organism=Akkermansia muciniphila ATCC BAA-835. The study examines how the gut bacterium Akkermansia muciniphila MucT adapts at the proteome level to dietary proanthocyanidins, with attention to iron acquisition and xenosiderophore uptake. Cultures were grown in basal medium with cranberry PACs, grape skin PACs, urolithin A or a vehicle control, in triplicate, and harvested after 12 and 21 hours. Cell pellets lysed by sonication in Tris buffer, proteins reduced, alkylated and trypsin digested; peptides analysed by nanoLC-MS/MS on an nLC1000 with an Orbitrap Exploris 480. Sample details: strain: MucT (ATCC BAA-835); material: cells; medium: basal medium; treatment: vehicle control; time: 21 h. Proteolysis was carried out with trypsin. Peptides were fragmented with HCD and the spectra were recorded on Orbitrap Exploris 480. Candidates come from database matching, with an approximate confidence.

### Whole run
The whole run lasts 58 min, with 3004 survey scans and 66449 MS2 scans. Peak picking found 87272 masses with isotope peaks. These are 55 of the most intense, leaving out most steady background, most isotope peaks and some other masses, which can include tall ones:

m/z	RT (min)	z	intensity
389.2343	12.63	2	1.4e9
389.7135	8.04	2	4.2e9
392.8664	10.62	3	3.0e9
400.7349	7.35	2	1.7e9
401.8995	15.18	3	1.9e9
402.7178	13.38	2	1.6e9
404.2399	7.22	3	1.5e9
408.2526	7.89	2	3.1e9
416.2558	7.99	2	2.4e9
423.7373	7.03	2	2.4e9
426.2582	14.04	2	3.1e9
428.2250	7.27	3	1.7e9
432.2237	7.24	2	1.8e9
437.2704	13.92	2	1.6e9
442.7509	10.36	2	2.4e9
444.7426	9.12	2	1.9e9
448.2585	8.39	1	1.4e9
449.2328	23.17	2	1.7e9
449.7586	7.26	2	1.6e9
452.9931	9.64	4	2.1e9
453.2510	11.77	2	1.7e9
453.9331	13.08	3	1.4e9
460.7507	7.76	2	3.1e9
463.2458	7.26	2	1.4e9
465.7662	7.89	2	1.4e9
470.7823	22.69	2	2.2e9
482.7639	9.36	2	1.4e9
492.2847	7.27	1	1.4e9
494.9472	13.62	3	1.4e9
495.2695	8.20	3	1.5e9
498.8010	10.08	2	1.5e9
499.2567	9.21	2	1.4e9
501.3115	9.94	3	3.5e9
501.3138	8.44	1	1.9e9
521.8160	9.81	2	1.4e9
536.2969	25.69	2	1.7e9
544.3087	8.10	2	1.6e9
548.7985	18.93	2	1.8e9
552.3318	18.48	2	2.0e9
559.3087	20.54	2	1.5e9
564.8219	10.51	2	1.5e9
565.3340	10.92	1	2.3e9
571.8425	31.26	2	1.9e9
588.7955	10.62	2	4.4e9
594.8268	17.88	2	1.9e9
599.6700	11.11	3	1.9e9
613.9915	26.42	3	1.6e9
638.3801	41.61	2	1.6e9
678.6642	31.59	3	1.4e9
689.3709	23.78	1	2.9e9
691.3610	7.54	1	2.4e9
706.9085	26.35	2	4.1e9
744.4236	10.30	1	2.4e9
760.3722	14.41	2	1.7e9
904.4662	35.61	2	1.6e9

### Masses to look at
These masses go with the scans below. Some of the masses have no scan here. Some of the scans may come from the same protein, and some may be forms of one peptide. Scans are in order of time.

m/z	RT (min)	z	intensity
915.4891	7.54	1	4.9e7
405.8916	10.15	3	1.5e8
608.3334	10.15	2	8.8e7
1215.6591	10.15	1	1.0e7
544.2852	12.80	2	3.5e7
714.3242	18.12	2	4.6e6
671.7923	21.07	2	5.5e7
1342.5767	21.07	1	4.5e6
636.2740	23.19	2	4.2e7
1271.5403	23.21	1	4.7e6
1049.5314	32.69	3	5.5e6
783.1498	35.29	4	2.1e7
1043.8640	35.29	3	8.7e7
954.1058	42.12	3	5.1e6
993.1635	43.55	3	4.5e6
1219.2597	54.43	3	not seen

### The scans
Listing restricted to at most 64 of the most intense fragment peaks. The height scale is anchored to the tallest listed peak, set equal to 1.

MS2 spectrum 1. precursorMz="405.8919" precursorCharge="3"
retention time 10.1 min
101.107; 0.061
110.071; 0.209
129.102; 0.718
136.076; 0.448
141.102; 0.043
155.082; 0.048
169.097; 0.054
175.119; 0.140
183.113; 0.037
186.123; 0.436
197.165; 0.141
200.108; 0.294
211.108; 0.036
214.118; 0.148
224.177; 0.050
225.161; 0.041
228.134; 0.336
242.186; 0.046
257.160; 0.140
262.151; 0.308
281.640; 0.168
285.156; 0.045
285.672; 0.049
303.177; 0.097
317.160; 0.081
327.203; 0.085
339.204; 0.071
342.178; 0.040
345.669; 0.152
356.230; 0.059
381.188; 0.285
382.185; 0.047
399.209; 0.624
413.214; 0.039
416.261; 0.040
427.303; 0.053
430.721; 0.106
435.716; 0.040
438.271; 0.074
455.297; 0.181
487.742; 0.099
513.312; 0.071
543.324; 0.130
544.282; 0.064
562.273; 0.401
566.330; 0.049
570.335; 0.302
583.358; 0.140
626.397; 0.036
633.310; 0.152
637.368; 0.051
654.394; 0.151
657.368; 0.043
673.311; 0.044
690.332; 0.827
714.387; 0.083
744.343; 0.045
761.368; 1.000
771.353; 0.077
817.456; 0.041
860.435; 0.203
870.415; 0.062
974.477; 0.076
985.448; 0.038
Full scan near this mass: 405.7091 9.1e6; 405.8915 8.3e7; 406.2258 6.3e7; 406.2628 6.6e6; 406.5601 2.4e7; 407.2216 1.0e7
Peak labels:
175.119 → y1 +R
262.151 → y2 +S
399.209 → y3 +H
200.108 → y3^2
562.273 → y4 +Y
281.640 → y4^2
633.310 → y5 +A
317.160 → y5^2
690.332 → y6 +G
345.669 → y6^2
761.368 → y7 +A
381.188 → y7^2
860.435 → y8 +V
430.721 → y8^2
974.477 → y9 +N
487.742 → y9^2
544.282 → y10^2 +L
242.186 → b2 +KL
356.230 → b3 +N
455.297 → b4 +V
583.358 → b6 +AG
654.394 → b7 +A
817.456 → b8 +Y
382.185 → y3-NH3
673.311 → y6-NH3
744.343 → y7-NH3
224.177 → b2-H2O
225.161 → b2-NH3
339.204 → b3-NH3
438.271 → b4-NH3
566.330 → b6-NH3
637.368 → b7-NH3
101.107 → a1
427.303 → a4
626.397 → a7
186.123 → internal NV-CO
214.118 → internal NV
228.134 → internal LN
285.156 → internal NVA
327.203 → internal LNV
342.178 → internal NVAG
110.071 → immonium H
136.076 → immonium Y
Sequences that fit:
- KLNVAGAYHSR [almost certain, 99%]
Protein: Malonyl CoA-acyl carrier protein transacylase (Amuc_1507, B2UL55)

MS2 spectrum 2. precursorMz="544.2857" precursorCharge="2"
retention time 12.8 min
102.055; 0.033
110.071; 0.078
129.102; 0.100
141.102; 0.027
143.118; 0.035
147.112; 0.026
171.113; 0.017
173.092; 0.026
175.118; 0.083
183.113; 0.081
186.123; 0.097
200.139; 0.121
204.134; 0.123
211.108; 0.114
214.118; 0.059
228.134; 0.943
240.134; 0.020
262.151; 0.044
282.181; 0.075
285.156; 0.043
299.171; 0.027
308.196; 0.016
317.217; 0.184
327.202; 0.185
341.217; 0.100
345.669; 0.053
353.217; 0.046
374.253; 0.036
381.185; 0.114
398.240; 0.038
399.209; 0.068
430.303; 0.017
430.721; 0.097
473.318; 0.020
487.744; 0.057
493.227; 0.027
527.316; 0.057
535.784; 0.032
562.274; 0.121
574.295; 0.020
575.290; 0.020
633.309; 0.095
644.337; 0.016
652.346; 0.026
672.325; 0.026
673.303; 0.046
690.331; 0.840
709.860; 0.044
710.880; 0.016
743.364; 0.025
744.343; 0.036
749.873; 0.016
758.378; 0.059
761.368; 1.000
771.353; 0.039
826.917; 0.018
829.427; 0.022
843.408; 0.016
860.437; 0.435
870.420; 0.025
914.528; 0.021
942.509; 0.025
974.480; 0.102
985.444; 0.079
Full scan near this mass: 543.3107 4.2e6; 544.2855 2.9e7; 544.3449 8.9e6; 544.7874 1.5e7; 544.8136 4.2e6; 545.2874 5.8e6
Against scan 1, the neutral mass is about 128.10 Da lighter. Recurring here: scan 1's y6, y6^2, y7, y7^2, y8, y8^2, y9 and y9^2. Shifted by that mass: that scan's b3 to 228.134 (b2 here), b4 to 327.202 (b3 here).
Peak labels:
175.118 → y1 +R
262.151 → y2 +S
399.209 → y3 +H
562.274 → y4 +Y
633.309 → y5 +A
690.331 → y6 +G
345.669 → y6^2
761.368 → y7 +A
381.185 → y7^2
860.437 → y8 +V
430.721 → y8^2
974.480 → y9 +N
487.744 → y9^2
228.134 → b2 +LN
327.202 → b3 +V
398.240 → b4 +A
673.303 → y6-NH3
743.364 → y7-H2O
744.343 → y7-NH3
843.408 → y8-NH3
211.108 → b2-NH3
200.139 → a2
143.118 → internal VA-CO
171.113 → internal VA
186.123 → internal NV-CO
214.118 → internal NV
285.156 → internal NVA
299.171 → internal VAGA
110.071 → immonium H
Sequences that fit:
- LNVAGAYHSR [almost certain, 99%]
Protein: Malonyl CoA-acyl carrier protein transacylase (Amuc_1507, B2UL55)

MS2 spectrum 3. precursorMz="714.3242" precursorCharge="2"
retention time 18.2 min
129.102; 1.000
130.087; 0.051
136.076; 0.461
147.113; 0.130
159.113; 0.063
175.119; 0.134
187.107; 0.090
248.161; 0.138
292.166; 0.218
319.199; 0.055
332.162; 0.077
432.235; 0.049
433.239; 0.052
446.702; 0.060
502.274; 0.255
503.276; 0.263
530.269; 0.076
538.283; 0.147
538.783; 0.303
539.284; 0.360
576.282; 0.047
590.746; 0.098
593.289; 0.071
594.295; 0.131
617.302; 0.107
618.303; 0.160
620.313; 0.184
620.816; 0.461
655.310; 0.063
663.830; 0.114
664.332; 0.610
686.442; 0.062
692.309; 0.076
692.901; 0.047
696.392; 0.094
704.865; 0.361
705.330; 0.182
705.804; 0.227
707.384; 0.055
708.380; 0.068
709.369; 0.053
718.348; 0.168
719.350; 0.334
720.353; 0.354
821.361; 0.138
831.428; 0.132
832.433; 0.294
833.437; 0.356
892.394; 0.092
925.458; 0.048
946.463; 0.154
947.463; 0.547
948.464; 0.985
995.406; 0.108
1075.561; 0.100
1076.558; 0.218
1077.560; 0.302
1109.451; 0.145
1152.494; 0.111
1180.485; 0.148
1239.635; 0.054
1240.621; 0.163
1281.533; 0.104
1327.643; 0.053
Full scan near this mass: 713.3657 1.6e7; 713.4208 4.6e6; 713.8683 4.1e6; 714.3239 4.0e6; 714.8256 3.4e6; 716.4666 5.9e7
Peak labels:
147.113 → y1 +K
248.161 → y2 +T
319.199 → y3 +A
433.239 → y4 +N
432.235 → b4
821.361 → b7 +MEE
892.394 → b8 +A
446.702 → b8^2
995.406 → b9 +C
1109.451 → b10 +N
1180.485 → b11 +A
590.746 → b11^2
1281.533 → b12 +T
129.102 → y1-H2O
130.087 → y1-NH3
1152.494 → a11
705.804 → precursor-NH3^2
Sequences that fit:
- RGAFMEEACNATK [highly likely, 90%]
Protein: Malonyl CoA-acyl carrier protein transacylase (Amuc_1507, B2UL55)

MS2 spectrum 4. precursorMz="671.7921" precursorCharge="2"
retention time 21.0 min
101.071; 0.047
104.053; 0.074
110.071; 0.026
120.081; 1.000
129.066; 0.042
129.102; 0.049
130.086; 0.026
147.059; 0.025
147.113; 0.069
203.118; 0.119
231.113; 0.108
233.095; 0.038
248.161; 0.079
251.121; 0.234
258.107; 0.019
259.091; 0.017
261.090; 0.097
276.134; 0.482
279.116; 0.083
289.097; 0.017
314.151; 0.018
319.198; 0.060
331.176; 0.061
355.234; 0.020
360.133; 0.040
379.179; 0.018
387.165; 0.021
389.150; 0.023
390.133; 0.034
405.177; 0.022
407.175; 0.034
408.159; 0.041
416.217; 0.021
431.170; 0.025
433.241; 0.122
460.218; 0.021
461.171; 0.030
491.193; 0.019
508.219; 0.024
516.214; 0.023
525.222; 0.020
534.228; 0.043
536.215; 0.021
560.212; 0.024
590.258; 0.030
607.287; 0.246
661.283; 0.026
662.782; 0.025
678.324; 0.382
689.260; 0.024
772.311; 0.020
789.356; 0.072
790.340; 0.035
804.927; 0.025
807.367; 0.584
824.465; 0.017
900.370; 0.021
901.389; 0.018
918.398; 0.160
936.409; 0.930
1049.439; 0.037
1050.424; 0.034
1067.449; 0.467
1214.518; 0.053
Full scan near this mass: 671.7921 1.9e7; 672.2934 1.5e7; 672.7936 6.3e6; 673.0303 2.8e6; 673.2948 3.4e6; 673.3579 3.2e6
Compared with scan 3, this peptide measures about 85.06 Da lighter. Recurring here: that scan's y1, y2, y3 and y4.
Peak labels:
147.113 → y1 +K
248.161 → y2 +T
319.198 → y3 +A
433.241 → y4 +N
607.287 → y5 +C[+71.0371]
678.324 → y6 +A
807.367 → y7 +E
936.409 → y8 +E
1067.449 → y9 +M
534.228 → y9^2
1214.518 → y10 +F
129.066 → b2 +GA
276.134 → b3 +F
407.175 → b4 +M
536.215 → b5 +E
129.102 → y1-H2O
130.086 → y1-NH3
416.217 → y4-NH3
590.258 → y5-NH3
789.356 → y7-H2O
790.340 → y7-NH3
918.398 → y8-H2O
1049.439 → y9-H2O
1050.424 → y9-NH3
525.222 → y9-H2O^2
101.071 → a2
379.179 → a4
508.219 → a5
662.782 → precursor-H2O^2
233.095 → internal ME-CO
251.121 → internal FM-CO
259.091 → internal EE
261.090 → internal ME
279.116 → internal FM
289.097 → internal C[+71.0371]N
360.133 → internal AC[+71.0371]N
390.133 → internal MEE
408.159 → internal FME
431.170 → internal AC[+71.0371]NA
461.171 → internal MEEA
104.053 → immonium M
120.081 → immonium F
Sequences that fit:
- GAFMEEAC[+71.0371]NATK [highly likely, 90%]
Protein: Malonyl CoA-acyl carrier protein transacylase (Amuc_1507, B2UL55)

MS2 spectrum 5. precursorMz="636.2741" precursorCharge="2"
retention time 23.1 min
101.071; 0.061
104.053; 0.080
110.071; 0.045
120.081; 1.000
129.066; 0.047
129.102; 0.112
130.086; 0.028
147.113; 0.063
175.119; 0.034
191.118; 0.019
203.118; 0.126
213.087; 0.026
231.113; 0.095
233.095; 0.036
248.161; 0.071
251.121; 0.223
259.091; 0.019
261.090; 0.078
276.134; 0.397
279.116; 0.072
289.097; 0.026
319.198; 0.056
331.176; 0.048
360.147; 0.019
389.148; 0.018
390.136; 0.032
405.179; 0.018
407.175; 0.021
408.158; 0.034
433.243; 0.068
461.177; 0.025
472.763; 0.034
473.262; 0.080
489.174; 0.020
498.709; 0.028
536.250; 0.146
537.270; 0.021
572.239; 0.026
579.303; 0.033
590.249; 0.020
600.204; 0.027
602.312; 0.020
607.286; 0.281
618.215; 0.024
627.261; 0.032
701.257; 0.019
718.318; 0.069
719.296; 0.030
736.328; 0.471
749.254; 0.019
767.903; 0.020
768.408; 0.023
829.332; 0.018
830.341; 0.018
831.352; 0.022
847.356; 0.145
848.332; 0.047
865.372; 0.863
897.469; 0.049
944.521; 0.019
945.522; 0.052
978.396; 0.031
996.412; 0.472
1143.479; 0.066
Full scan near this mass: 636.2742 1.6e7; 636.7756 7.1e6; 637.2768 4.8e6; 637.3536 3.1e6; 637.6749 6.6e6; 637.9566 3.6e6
Compared with scan 4, this peptide measures about 71.04 Da lighter. Recurring here: that scan's b2, b3, b4, y1, y2, y3 and y4. Shifted by that mass: scan 4's y5 to 536.250, y6 to 607.286, y7 to 736.328, y8 to 865.372, y9 to 996.412.
Peak labels:
147.113 → y1 +K
248.161 → y2 +T
319.198 → y3 +A
433.243 → y4 +N
536.250 → y5 +C
607.286 → y6 +A
736.328 → y7 +E
865.372 → y8 +E
996.412 → y9 +M
498.709 → y9^2
1143.479 → y10 +F
572.239 → y10^2
129.066 → b2 +GA
276.134 → b3 +F
407.175 → b4 +M
129.102 → y1-H2O
130.086 → y1-NH3
718.318 → y7-H2O
719.296 → y7-NH3
847.356 → y8-H2O
978.396 → y9-H2O
101.071 → a2
233.095 → internal ME-CO
251.121 → internal FM-CO
259.091 → internal EE
261.090 → internal ME
279.116 → internal FM
289.097 → internal ACN
390.136 → internal MEE
408.158 → internal FME
104.053 → immonium M
120.081 → immonium F
Sequences that fit:
- GAFMEEACNATK [almost certain, 99%]
Protein: Malonyl CoA-acyl carrier protein transacylase (Amuc_1507, B2UL55)

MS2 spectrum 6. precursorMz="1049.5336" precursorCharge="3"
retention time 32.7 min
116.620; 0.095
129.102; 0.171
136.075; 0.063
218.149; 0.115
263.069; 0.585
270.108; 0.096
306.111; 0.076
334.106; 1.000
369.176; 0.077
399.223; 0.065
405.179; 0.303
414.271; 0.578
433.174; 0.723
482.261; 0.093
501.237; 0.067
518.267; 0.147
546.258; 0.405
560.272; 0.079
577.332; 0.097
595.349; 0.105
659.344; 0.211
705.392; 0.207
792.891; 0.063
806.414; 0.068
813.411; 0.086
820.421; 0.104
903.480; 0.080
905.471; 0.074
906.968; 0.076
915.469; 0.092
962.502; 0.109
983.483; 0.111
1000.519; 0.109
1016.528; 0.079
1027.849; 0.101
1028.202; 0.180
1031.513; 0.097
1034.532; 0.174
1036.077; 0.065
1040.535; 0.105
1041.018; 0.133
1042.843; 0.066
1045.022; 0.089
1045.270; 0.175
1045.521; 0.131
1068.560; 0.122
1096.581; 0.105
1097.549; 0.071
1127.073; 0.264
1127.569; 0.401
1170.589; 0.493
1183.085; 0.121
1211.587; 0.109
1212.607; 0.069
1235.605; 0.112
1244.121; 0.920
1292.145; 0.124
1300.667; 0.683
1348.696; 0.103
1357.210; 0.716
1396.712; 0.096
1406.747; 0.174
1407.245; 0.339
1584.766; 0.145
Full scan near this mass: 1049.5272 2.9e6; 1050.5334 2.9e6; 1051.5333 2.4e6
Peak labels:
218.149 → y2 +AK
414.271 → y4 +PV
577.332 → y5 +Y
705.392 → y6 +Q
820.421 → y7 +D
983.483 → y8 +Y
1096.581 → y9 +L
1211.587 → y10 +D
1396.712 → y12 +GK
1584.766 → y14 +GM
792.891 → y14^2
1034.532 → y19^2
1127.073 → y21^2 +GQ
1170.589 → y22^2 +S
1244.121 → y23^2 +F
1300.667 → y24^2 +L
1357.210 → y25^2 +L
1406.747 → y26^2 +V
263.069 → b2 +M[+15.9949]D
334.106 → b3 +A
433.174 → b4 +V
546.258 → b5 +L
659.344 → b6 +L
806.414 → b7 +F
129.102 → y1-H2O
1235.605 → y23-NH3^2
1292.145 → y24-NH3^2
1348.696 → y25-NH3^2
270.108 → b3-CH4SO
369.176 → b4-CH4SO
482.261 → b5-CH4SO
595.349 → b6-CH4SO
306.111 → a3
405.179 → a4
518.267 → a5
399.223 → internal DAVL
136.075 → immonium Y
1127.569 → y21^2+i
1407.245 → y26^2+i
Sequences that fit:
- M[+15.9949]DAVLLFSGQGAQKVGMGKDLYDQYPVAK picked at isotope +1 [almost certain, 99%]
Protein: Malonyl CoA-acyl carrier protein transacylase (Amuc_1507, B2UL55)

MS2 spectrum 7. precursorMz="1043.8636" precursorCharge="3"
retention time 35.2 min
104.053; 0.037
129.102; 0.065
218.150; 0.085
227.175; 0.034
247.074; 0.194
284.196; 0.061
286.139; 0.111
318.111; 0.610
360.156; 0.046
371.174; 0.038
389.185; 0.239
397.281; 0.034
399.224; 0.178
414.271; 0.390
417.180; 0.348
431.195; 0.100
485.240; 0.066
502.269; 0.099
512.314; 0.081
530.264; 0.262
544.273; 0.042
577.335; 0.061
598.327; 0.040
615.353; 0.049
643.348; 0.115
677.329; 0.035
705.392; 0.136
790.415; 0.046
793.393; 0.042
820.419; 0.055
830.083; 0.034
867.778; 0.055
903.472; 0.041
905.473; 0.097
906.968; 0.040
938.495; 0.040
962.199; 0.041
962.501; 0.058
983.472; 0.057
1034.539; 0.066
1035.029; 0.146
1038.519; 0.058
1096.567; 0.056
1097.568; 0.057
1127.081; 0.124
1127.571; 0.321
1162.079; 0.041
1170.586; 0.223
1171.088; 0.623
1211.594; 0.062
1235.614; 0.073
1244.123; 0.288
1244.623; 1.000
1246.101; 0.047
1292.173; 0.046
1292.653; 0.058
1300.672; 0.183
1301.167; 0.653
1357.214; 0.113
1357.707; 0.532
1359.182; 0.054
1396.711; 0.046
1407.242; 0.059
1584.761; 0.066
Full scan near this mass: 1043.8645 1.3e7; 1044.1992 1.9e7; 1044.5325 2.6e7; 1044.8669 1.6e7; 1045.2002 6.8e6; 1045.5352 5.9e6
Peak labels:
218.150 → y2 +AK
414.271 → y4 +PV
577.335 → y5 +Y
705.392 → y6 +Q
820.419 → y7 +D
1096.567 → y9 +LY
1211.594 → y10 +D
1396.711 → y12 +GK
1584.761 → y14 +GM
1034.539 → y19^2
1170.586 → y22^2 +SGQ
1244.123 → y23^2 +F
1300.672 → y24^2 +L
1357.214 → y25^2 +L
247.074 → b2 +MD
318.111 → b3 +A
417.180 → b4 +V
530.264 → b5 +L
643.348 → b6 +L
790.415 → b7 +F
129.102 → y1-H2O
1162.079 → y22-NH3^2
1235.614 → y23-NH3^2
389.185 → a4
502.269 → a5
615.353 → a6
227.175 → internal LL
284.196 → internal AVL
286.139 → internal DAV
397.281 → internal AVLL
399.224 → internal DAVL
104.053 → immonium M
1097.568 → y9+i
Sequences that fit:
- MDAVLLFSGQGAQKVGMGKDLYDQYPVAK [almost certain, 99%]
Protein: Malonyl CoA-acyl carrier protein transacylase (Amuc_1507, B2UL55)

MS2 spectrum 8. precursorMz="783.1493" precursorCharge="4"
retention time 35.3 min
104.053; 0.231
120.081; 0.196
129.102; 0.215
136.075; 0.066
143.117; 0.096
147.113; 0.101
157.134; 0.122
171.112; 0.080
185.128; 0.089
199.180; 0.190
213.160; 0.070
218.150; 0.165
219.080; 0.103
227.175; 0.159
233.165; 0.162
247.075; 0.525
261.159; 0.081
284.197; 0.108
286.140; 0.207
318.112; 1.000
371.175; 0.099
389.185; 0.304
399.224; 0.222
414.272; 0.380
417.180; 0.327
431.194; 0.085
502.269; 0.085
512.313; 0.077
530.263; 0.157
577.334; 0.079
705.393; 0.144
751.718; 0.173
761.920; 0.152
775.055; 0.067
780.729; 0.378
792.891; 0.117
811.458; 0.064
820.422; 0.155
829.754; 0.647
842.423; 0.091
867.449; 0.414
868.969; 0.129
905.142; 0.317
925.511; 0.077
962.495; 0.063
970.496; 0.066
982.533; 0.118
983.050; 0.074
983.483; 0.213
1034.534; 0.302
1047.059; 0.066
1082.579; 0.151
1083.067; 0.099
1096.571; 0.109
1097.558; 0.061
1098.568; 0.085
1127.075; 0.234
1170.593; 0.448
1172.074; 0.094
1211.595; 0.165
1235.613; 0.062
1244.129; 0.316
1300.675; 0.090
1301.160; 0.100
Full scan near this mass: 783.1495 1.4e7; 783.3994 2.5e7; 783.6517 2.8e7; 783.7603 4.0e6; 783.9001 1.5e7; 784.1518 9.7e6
Same neutral mass as scan 7, in a different charge state and at about the same time. Shared peaks include scan 7's y6, y7, y9, y10, y19^2, y22^2, y23^2 and y24^2.
Peak labels:
147.113 → y1 +K
218.150 → y2 +A
414.272 → y4 +PV
577.334 → y5 +Y
705.393 → y6 +Q
820.422 → y7 +D
983.483 → y8 +Y
1096.571 → y9 +L
1211.595 → y10 +D
792.891 → y14^2
842.423 → y15^2 +V
970.496 → y17^2 +QK
1034.534 → y19^2 +GA
1098.568 → y20^2 +Q
1127.075 → y21^2 +G
751.718 → y21^3
1170.593 → y22^2 +S
780.729 → y22^3
1244.129 → y23^2 +F
829.754 → y23^3
1300.675 → y24^2 +L
905.142 → y25^3 +L
247.075 → b2 +MD
318.112 → b3 +A
417.180 → b4 +V
530.263 → b5 +L
867.449 → b17^2
129.102 → y1-H2O
1235.613 → y23-NH3^2
219.080 → a2
389.185 → a4
502.269 → a5
143.117 → internal AV-CO
171.112 → internal AV
199.180 → internal LL-CO
213.160 → internal VL
227.175 → internal LL
233.165 → internal LF-CO
261.159 → internal LF
284.197 → internal AVL
286.140 → internal DAV
399.224 → internal DAVL
104.053 → immonium M
120.081 → immonium F
136.075 → immonium Y
Sequences that fit:
- MDAVLLFSGQGAQKVGMGKDLYDQYPVAK [almost certain, 99%]
Protein: Malonyl CoA-acyl carrier protein transacylase (Amuc_1507, B2UL55)

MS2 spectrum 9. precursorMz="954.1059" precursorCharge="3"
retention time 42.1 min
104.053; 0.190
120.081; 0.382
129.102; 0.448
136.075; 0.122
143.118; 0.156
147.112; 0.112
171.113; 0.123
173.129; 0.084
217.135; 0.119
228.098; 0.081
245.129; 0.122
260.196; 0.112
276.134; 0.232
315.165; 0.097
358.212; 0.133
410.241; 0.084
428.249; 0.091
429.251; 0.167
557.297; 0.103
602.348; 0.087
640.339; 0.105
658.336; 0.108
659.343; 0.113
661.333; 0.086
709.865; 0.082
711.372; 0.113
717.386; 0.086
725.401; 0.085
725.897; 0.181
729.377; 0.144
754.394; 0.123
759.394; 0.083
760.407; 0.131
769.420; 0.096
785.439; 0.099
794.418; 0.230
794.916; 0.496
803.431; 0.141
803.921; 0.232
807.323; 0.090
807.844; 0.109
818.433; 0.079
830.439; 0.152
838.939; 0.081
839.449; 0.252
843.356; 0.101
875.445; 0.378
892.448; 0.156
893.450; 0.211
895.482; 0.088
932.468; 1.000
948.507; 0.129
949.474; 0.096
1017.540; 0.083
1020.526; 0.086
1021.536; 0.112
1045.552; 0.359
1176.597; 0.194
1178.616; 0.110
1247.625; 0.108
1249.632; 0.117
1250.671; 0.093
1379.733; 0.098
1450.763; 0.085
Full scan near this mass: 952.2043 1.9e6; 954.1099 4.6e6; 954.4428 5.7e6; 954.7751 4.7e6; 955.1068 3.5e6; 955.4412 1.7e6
Peak labels:
147.112 → y1 +K
260.196 → y2 +I
602.348 → y5 +ENV
717.386 → y6 +D
818.433 → y7 +T
875.445 → y8 +G
932.468 → y9 +G
1045.552 → y10 +I
1176.597 → y11 +M
1247.625 → y12 +A
276.134 → b3 +GAF
129.102 → y1-H2O
104.053 → immonium M
120.081 → immonium F
Sequences that fit:
- GAFMEEACNATKGTMAAMIGGTDENVIK [highly likely, 90%]
Protein: Malonyl CoA-acyl carrier protein transacylase (Amuc_1507, B2UL55)

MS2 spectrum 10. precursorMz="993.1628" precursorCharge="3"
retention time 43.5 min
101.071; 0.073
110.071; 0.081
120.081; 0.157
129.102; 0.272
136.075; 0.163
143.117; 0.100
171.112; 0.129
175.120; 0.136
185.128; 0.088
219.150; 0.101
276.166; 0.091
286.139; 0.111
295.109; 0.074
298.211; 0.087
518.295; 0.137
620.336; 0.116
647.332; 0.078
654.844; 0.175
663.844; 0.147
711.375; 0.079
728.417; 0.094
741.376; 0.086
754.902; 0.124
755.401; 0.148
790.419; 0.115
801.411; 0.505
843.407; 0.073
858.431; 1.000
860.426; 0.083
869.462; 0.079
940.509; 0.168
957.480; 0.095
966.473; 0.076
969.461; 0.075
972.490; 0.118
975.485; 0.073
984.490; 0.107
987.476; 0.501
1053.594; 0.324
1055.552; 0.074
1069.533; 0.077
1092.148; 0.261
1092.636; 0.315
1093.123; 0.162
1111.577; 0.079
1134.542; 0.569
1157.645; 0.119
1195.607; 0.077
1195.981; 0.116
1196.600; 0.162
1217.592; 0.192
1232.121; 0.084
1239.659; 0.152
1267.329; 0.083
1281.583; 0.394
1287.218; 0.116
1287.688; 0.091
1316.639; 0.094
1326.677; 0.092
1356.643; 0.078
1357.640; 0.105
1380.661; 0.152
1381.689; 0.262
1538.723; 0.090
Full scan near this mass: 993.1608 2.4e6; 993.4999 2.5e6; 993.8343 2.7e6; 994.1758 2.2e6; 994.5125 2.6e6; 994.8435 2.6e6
Peak labels:
175.120 → y1 +R
276.166 → y2 +T
518.295 → y4 +EL
647.332 → y5 +E
801.411 → y7 +PG
858.431 → y8 +G
987.476 → y9 +E
1134.542 → y10 +F
1281.583 → y11 +M[+15.9949]
1380.661 → y12 +V
1538.723 → y14 +SA
185.128 → b2 +AL
298.211 → b3 +I
741.376 → b7
869.462 → b8 +K
940.509 → b9 +A
1053.594 → b10 +L
1239.659 → b12 +GE
620.336 → b12^2
1326.677 → b13 +S
663.844 → b13^2
969.461 → y9-H2O
1316.639 → y12-CH4SO
654.844 → b13-H2O^2
711.375 → b14-H2O^2
754.902 → b15-H2O^2
755.401 → b15-NH3^2
790.419 → b16-H2O^2
143.117 → internal LG-CO
171.112 → internal LG
295.109 → internal M[+15.9949]F
101.071 → immonium Q
120.081 → immonium F
Sequences that fit:
- ALIEQADKALGESLSAVM[+15.9949]FEGPGEELTR [almost certain, 99%]
Protein: Malonyl CoA-acyl carrier protein transacylase (Amuc_1507, B2UL55)

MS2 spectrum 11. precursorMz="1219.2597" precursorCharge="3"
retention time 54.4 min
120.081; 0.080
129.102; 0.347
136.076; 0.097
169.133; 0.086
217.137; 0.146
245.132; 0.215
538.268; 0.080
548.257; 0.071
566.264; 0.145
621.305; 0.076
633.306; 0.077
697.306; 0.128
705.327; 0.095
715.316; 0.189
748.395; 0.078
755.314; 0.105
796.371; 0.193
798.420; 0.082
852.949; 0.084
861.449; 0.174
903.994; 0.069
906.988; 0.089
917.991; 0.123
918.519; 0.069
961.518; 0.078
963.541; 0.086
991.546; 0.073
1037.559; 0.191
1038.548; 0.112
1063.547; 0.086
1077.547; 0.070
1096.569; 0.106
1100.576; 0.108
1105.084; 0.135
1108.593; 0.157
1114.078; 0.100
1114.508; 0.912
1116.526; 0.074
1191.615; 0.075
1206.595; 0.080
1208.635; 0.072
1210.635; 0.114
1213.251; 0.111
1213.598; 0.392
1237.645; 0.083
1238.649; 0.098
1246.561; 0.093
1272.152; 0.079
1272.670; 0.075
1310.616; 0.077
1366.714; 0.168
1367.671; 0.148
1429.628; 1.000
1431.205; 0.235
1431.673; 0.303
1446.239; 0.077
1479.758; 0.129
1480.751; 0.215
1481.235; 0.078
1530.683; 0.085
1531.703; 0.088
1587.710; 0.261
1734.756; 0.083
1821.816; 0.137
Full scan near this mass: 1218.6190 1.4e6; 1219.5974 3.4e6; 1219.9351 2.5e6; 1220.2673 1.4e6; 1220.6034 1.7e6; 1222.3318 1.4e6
Peak labels:
538.268 → y4
755.314 → y6 +CN
1114.508 → y9 +PVY
1429.628 → y12 +PSM
715.316 → y12^2
1530.683 → y13 +T
1587.710 → y14 +G
1734.756 → y15 +F
1821.816 → y16 +S
245.132 → b2 +LM
566.264 → b5 +YSA
697.306 → b6 +M
796.371 → b7 +V
1037.559 → b9 +KL
1108.593 → b10 +A
1237.645 → b11 +E
1479.758 → b13 +EL
861.449 → b15^2 +KN
917.991 → b16^2 +I
961.518 → b17^2 +S
1063.547 → b19^2 +FG
1114.078 → b20^2 +T
548.257 → b5-H2O
852.949 → b15-NH3^2
1105.084 → b20-H2O^2
217.137 → a2
1213.251 → precursor-H2O^3
1213.598 → precursor-NH3^3
120.081 → immonium F
136.076 → immonium Y
1238.649 → b11+i
1480.751 → b13+i
Sequences that fit:
- LMYSAMVKLAEELKNISFGTPSMPVYCNYEAR [almost certain, 99%]
Protein: Malonyl CoA-acyl carrier protein transacylase (Amuc_1507, B2UL55)

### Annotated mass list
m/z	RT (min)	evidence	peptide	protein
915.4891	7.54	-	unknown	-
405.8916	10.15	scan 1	KLNVAGAYHSR	Malonyl CoA-acyl carrier protein transacylase (B2UL55)
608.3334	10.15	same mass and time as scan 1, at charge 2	KLNVAGAYHSR	Malonyl CoA-acyl carrier protein transacylase (B2UL55)
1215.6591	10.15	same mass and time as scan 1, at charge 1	KLNVAGAYHSR	Malonyl CoA-acyl carrier protein transacylase (B2UL55)
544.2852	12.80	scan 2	LNVAGAYHSR	Malonyl CoA-acyl carrier protein transacylase (B2UL55)
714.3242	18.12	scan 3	RGAFMEEACNATK	Malonyl CoA-acyl carrier protein transacylase (B2UL55)
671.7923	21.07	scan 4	GAFMEEAC[+71.0371]NATK	Malonyl CoA-acyl carrier protein transacylase (B2UL55)
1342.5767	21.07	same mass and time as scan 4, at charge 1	GAFMEEAC[+71.0371]NATK	Malonyl CoA-acyl carrier protein transacylase (B2UL55)
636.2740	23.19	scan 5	GAFMEEACNATK	Malonyl CoA-acyl carrier protein transacylase (B2UL55)
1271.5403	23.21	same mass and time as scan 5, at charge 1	GAFMEEACNATK	Malonyl CoA-acyl carrier protein transacylase (B2UL55)
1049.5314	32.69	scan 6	M[+15.9949]DAVLLFSGQGAQKVGMGKDLYDQYPVAK picked at isotope +1	Malonyl CoA-acyl carrier protein transacylase (B2UL55)
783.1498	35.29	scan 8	MDAVLLFSGQGAQKVGMGKDLYDQYPVAK	Malonyl CoA-acyl carrier protein transacylase (B2UL55)
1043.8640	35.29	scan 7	MDAVLLFSGQGAQKVGMGKDLYDQYPVAK	Malonyl CoA-acyl carrier protein transacylase (B2UL55)
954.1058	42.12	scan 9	GAFMEEACNATKGTMAAMIGGTDENVIK	Malonyl CoA-acyl carrier protein transacylase (B2UL55)
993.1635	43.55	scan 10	ALIEQADKALGESLSAVM[+15.9949]FEGPGEELTR	Malonyl CoA-acyl carrier protein transacylase (B2UL55)
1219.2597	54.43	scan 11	LMYSAMVKLAEELKNISFGTPSMPVYCNYEAR	Malonyl CoA-acyl carrier protein transacylase (B2UL55)

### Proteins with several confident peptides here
- Scans 1, 2, 3, 4, 5, 6, 7, 8, 9, 10 and 11: 8 peptides of Malonyl CoA-acyl carrier protein transacylase (Amuc_1507, B2UL55). These scans cover residues 1-57, 117-145 and 189-231 of its 308 residues.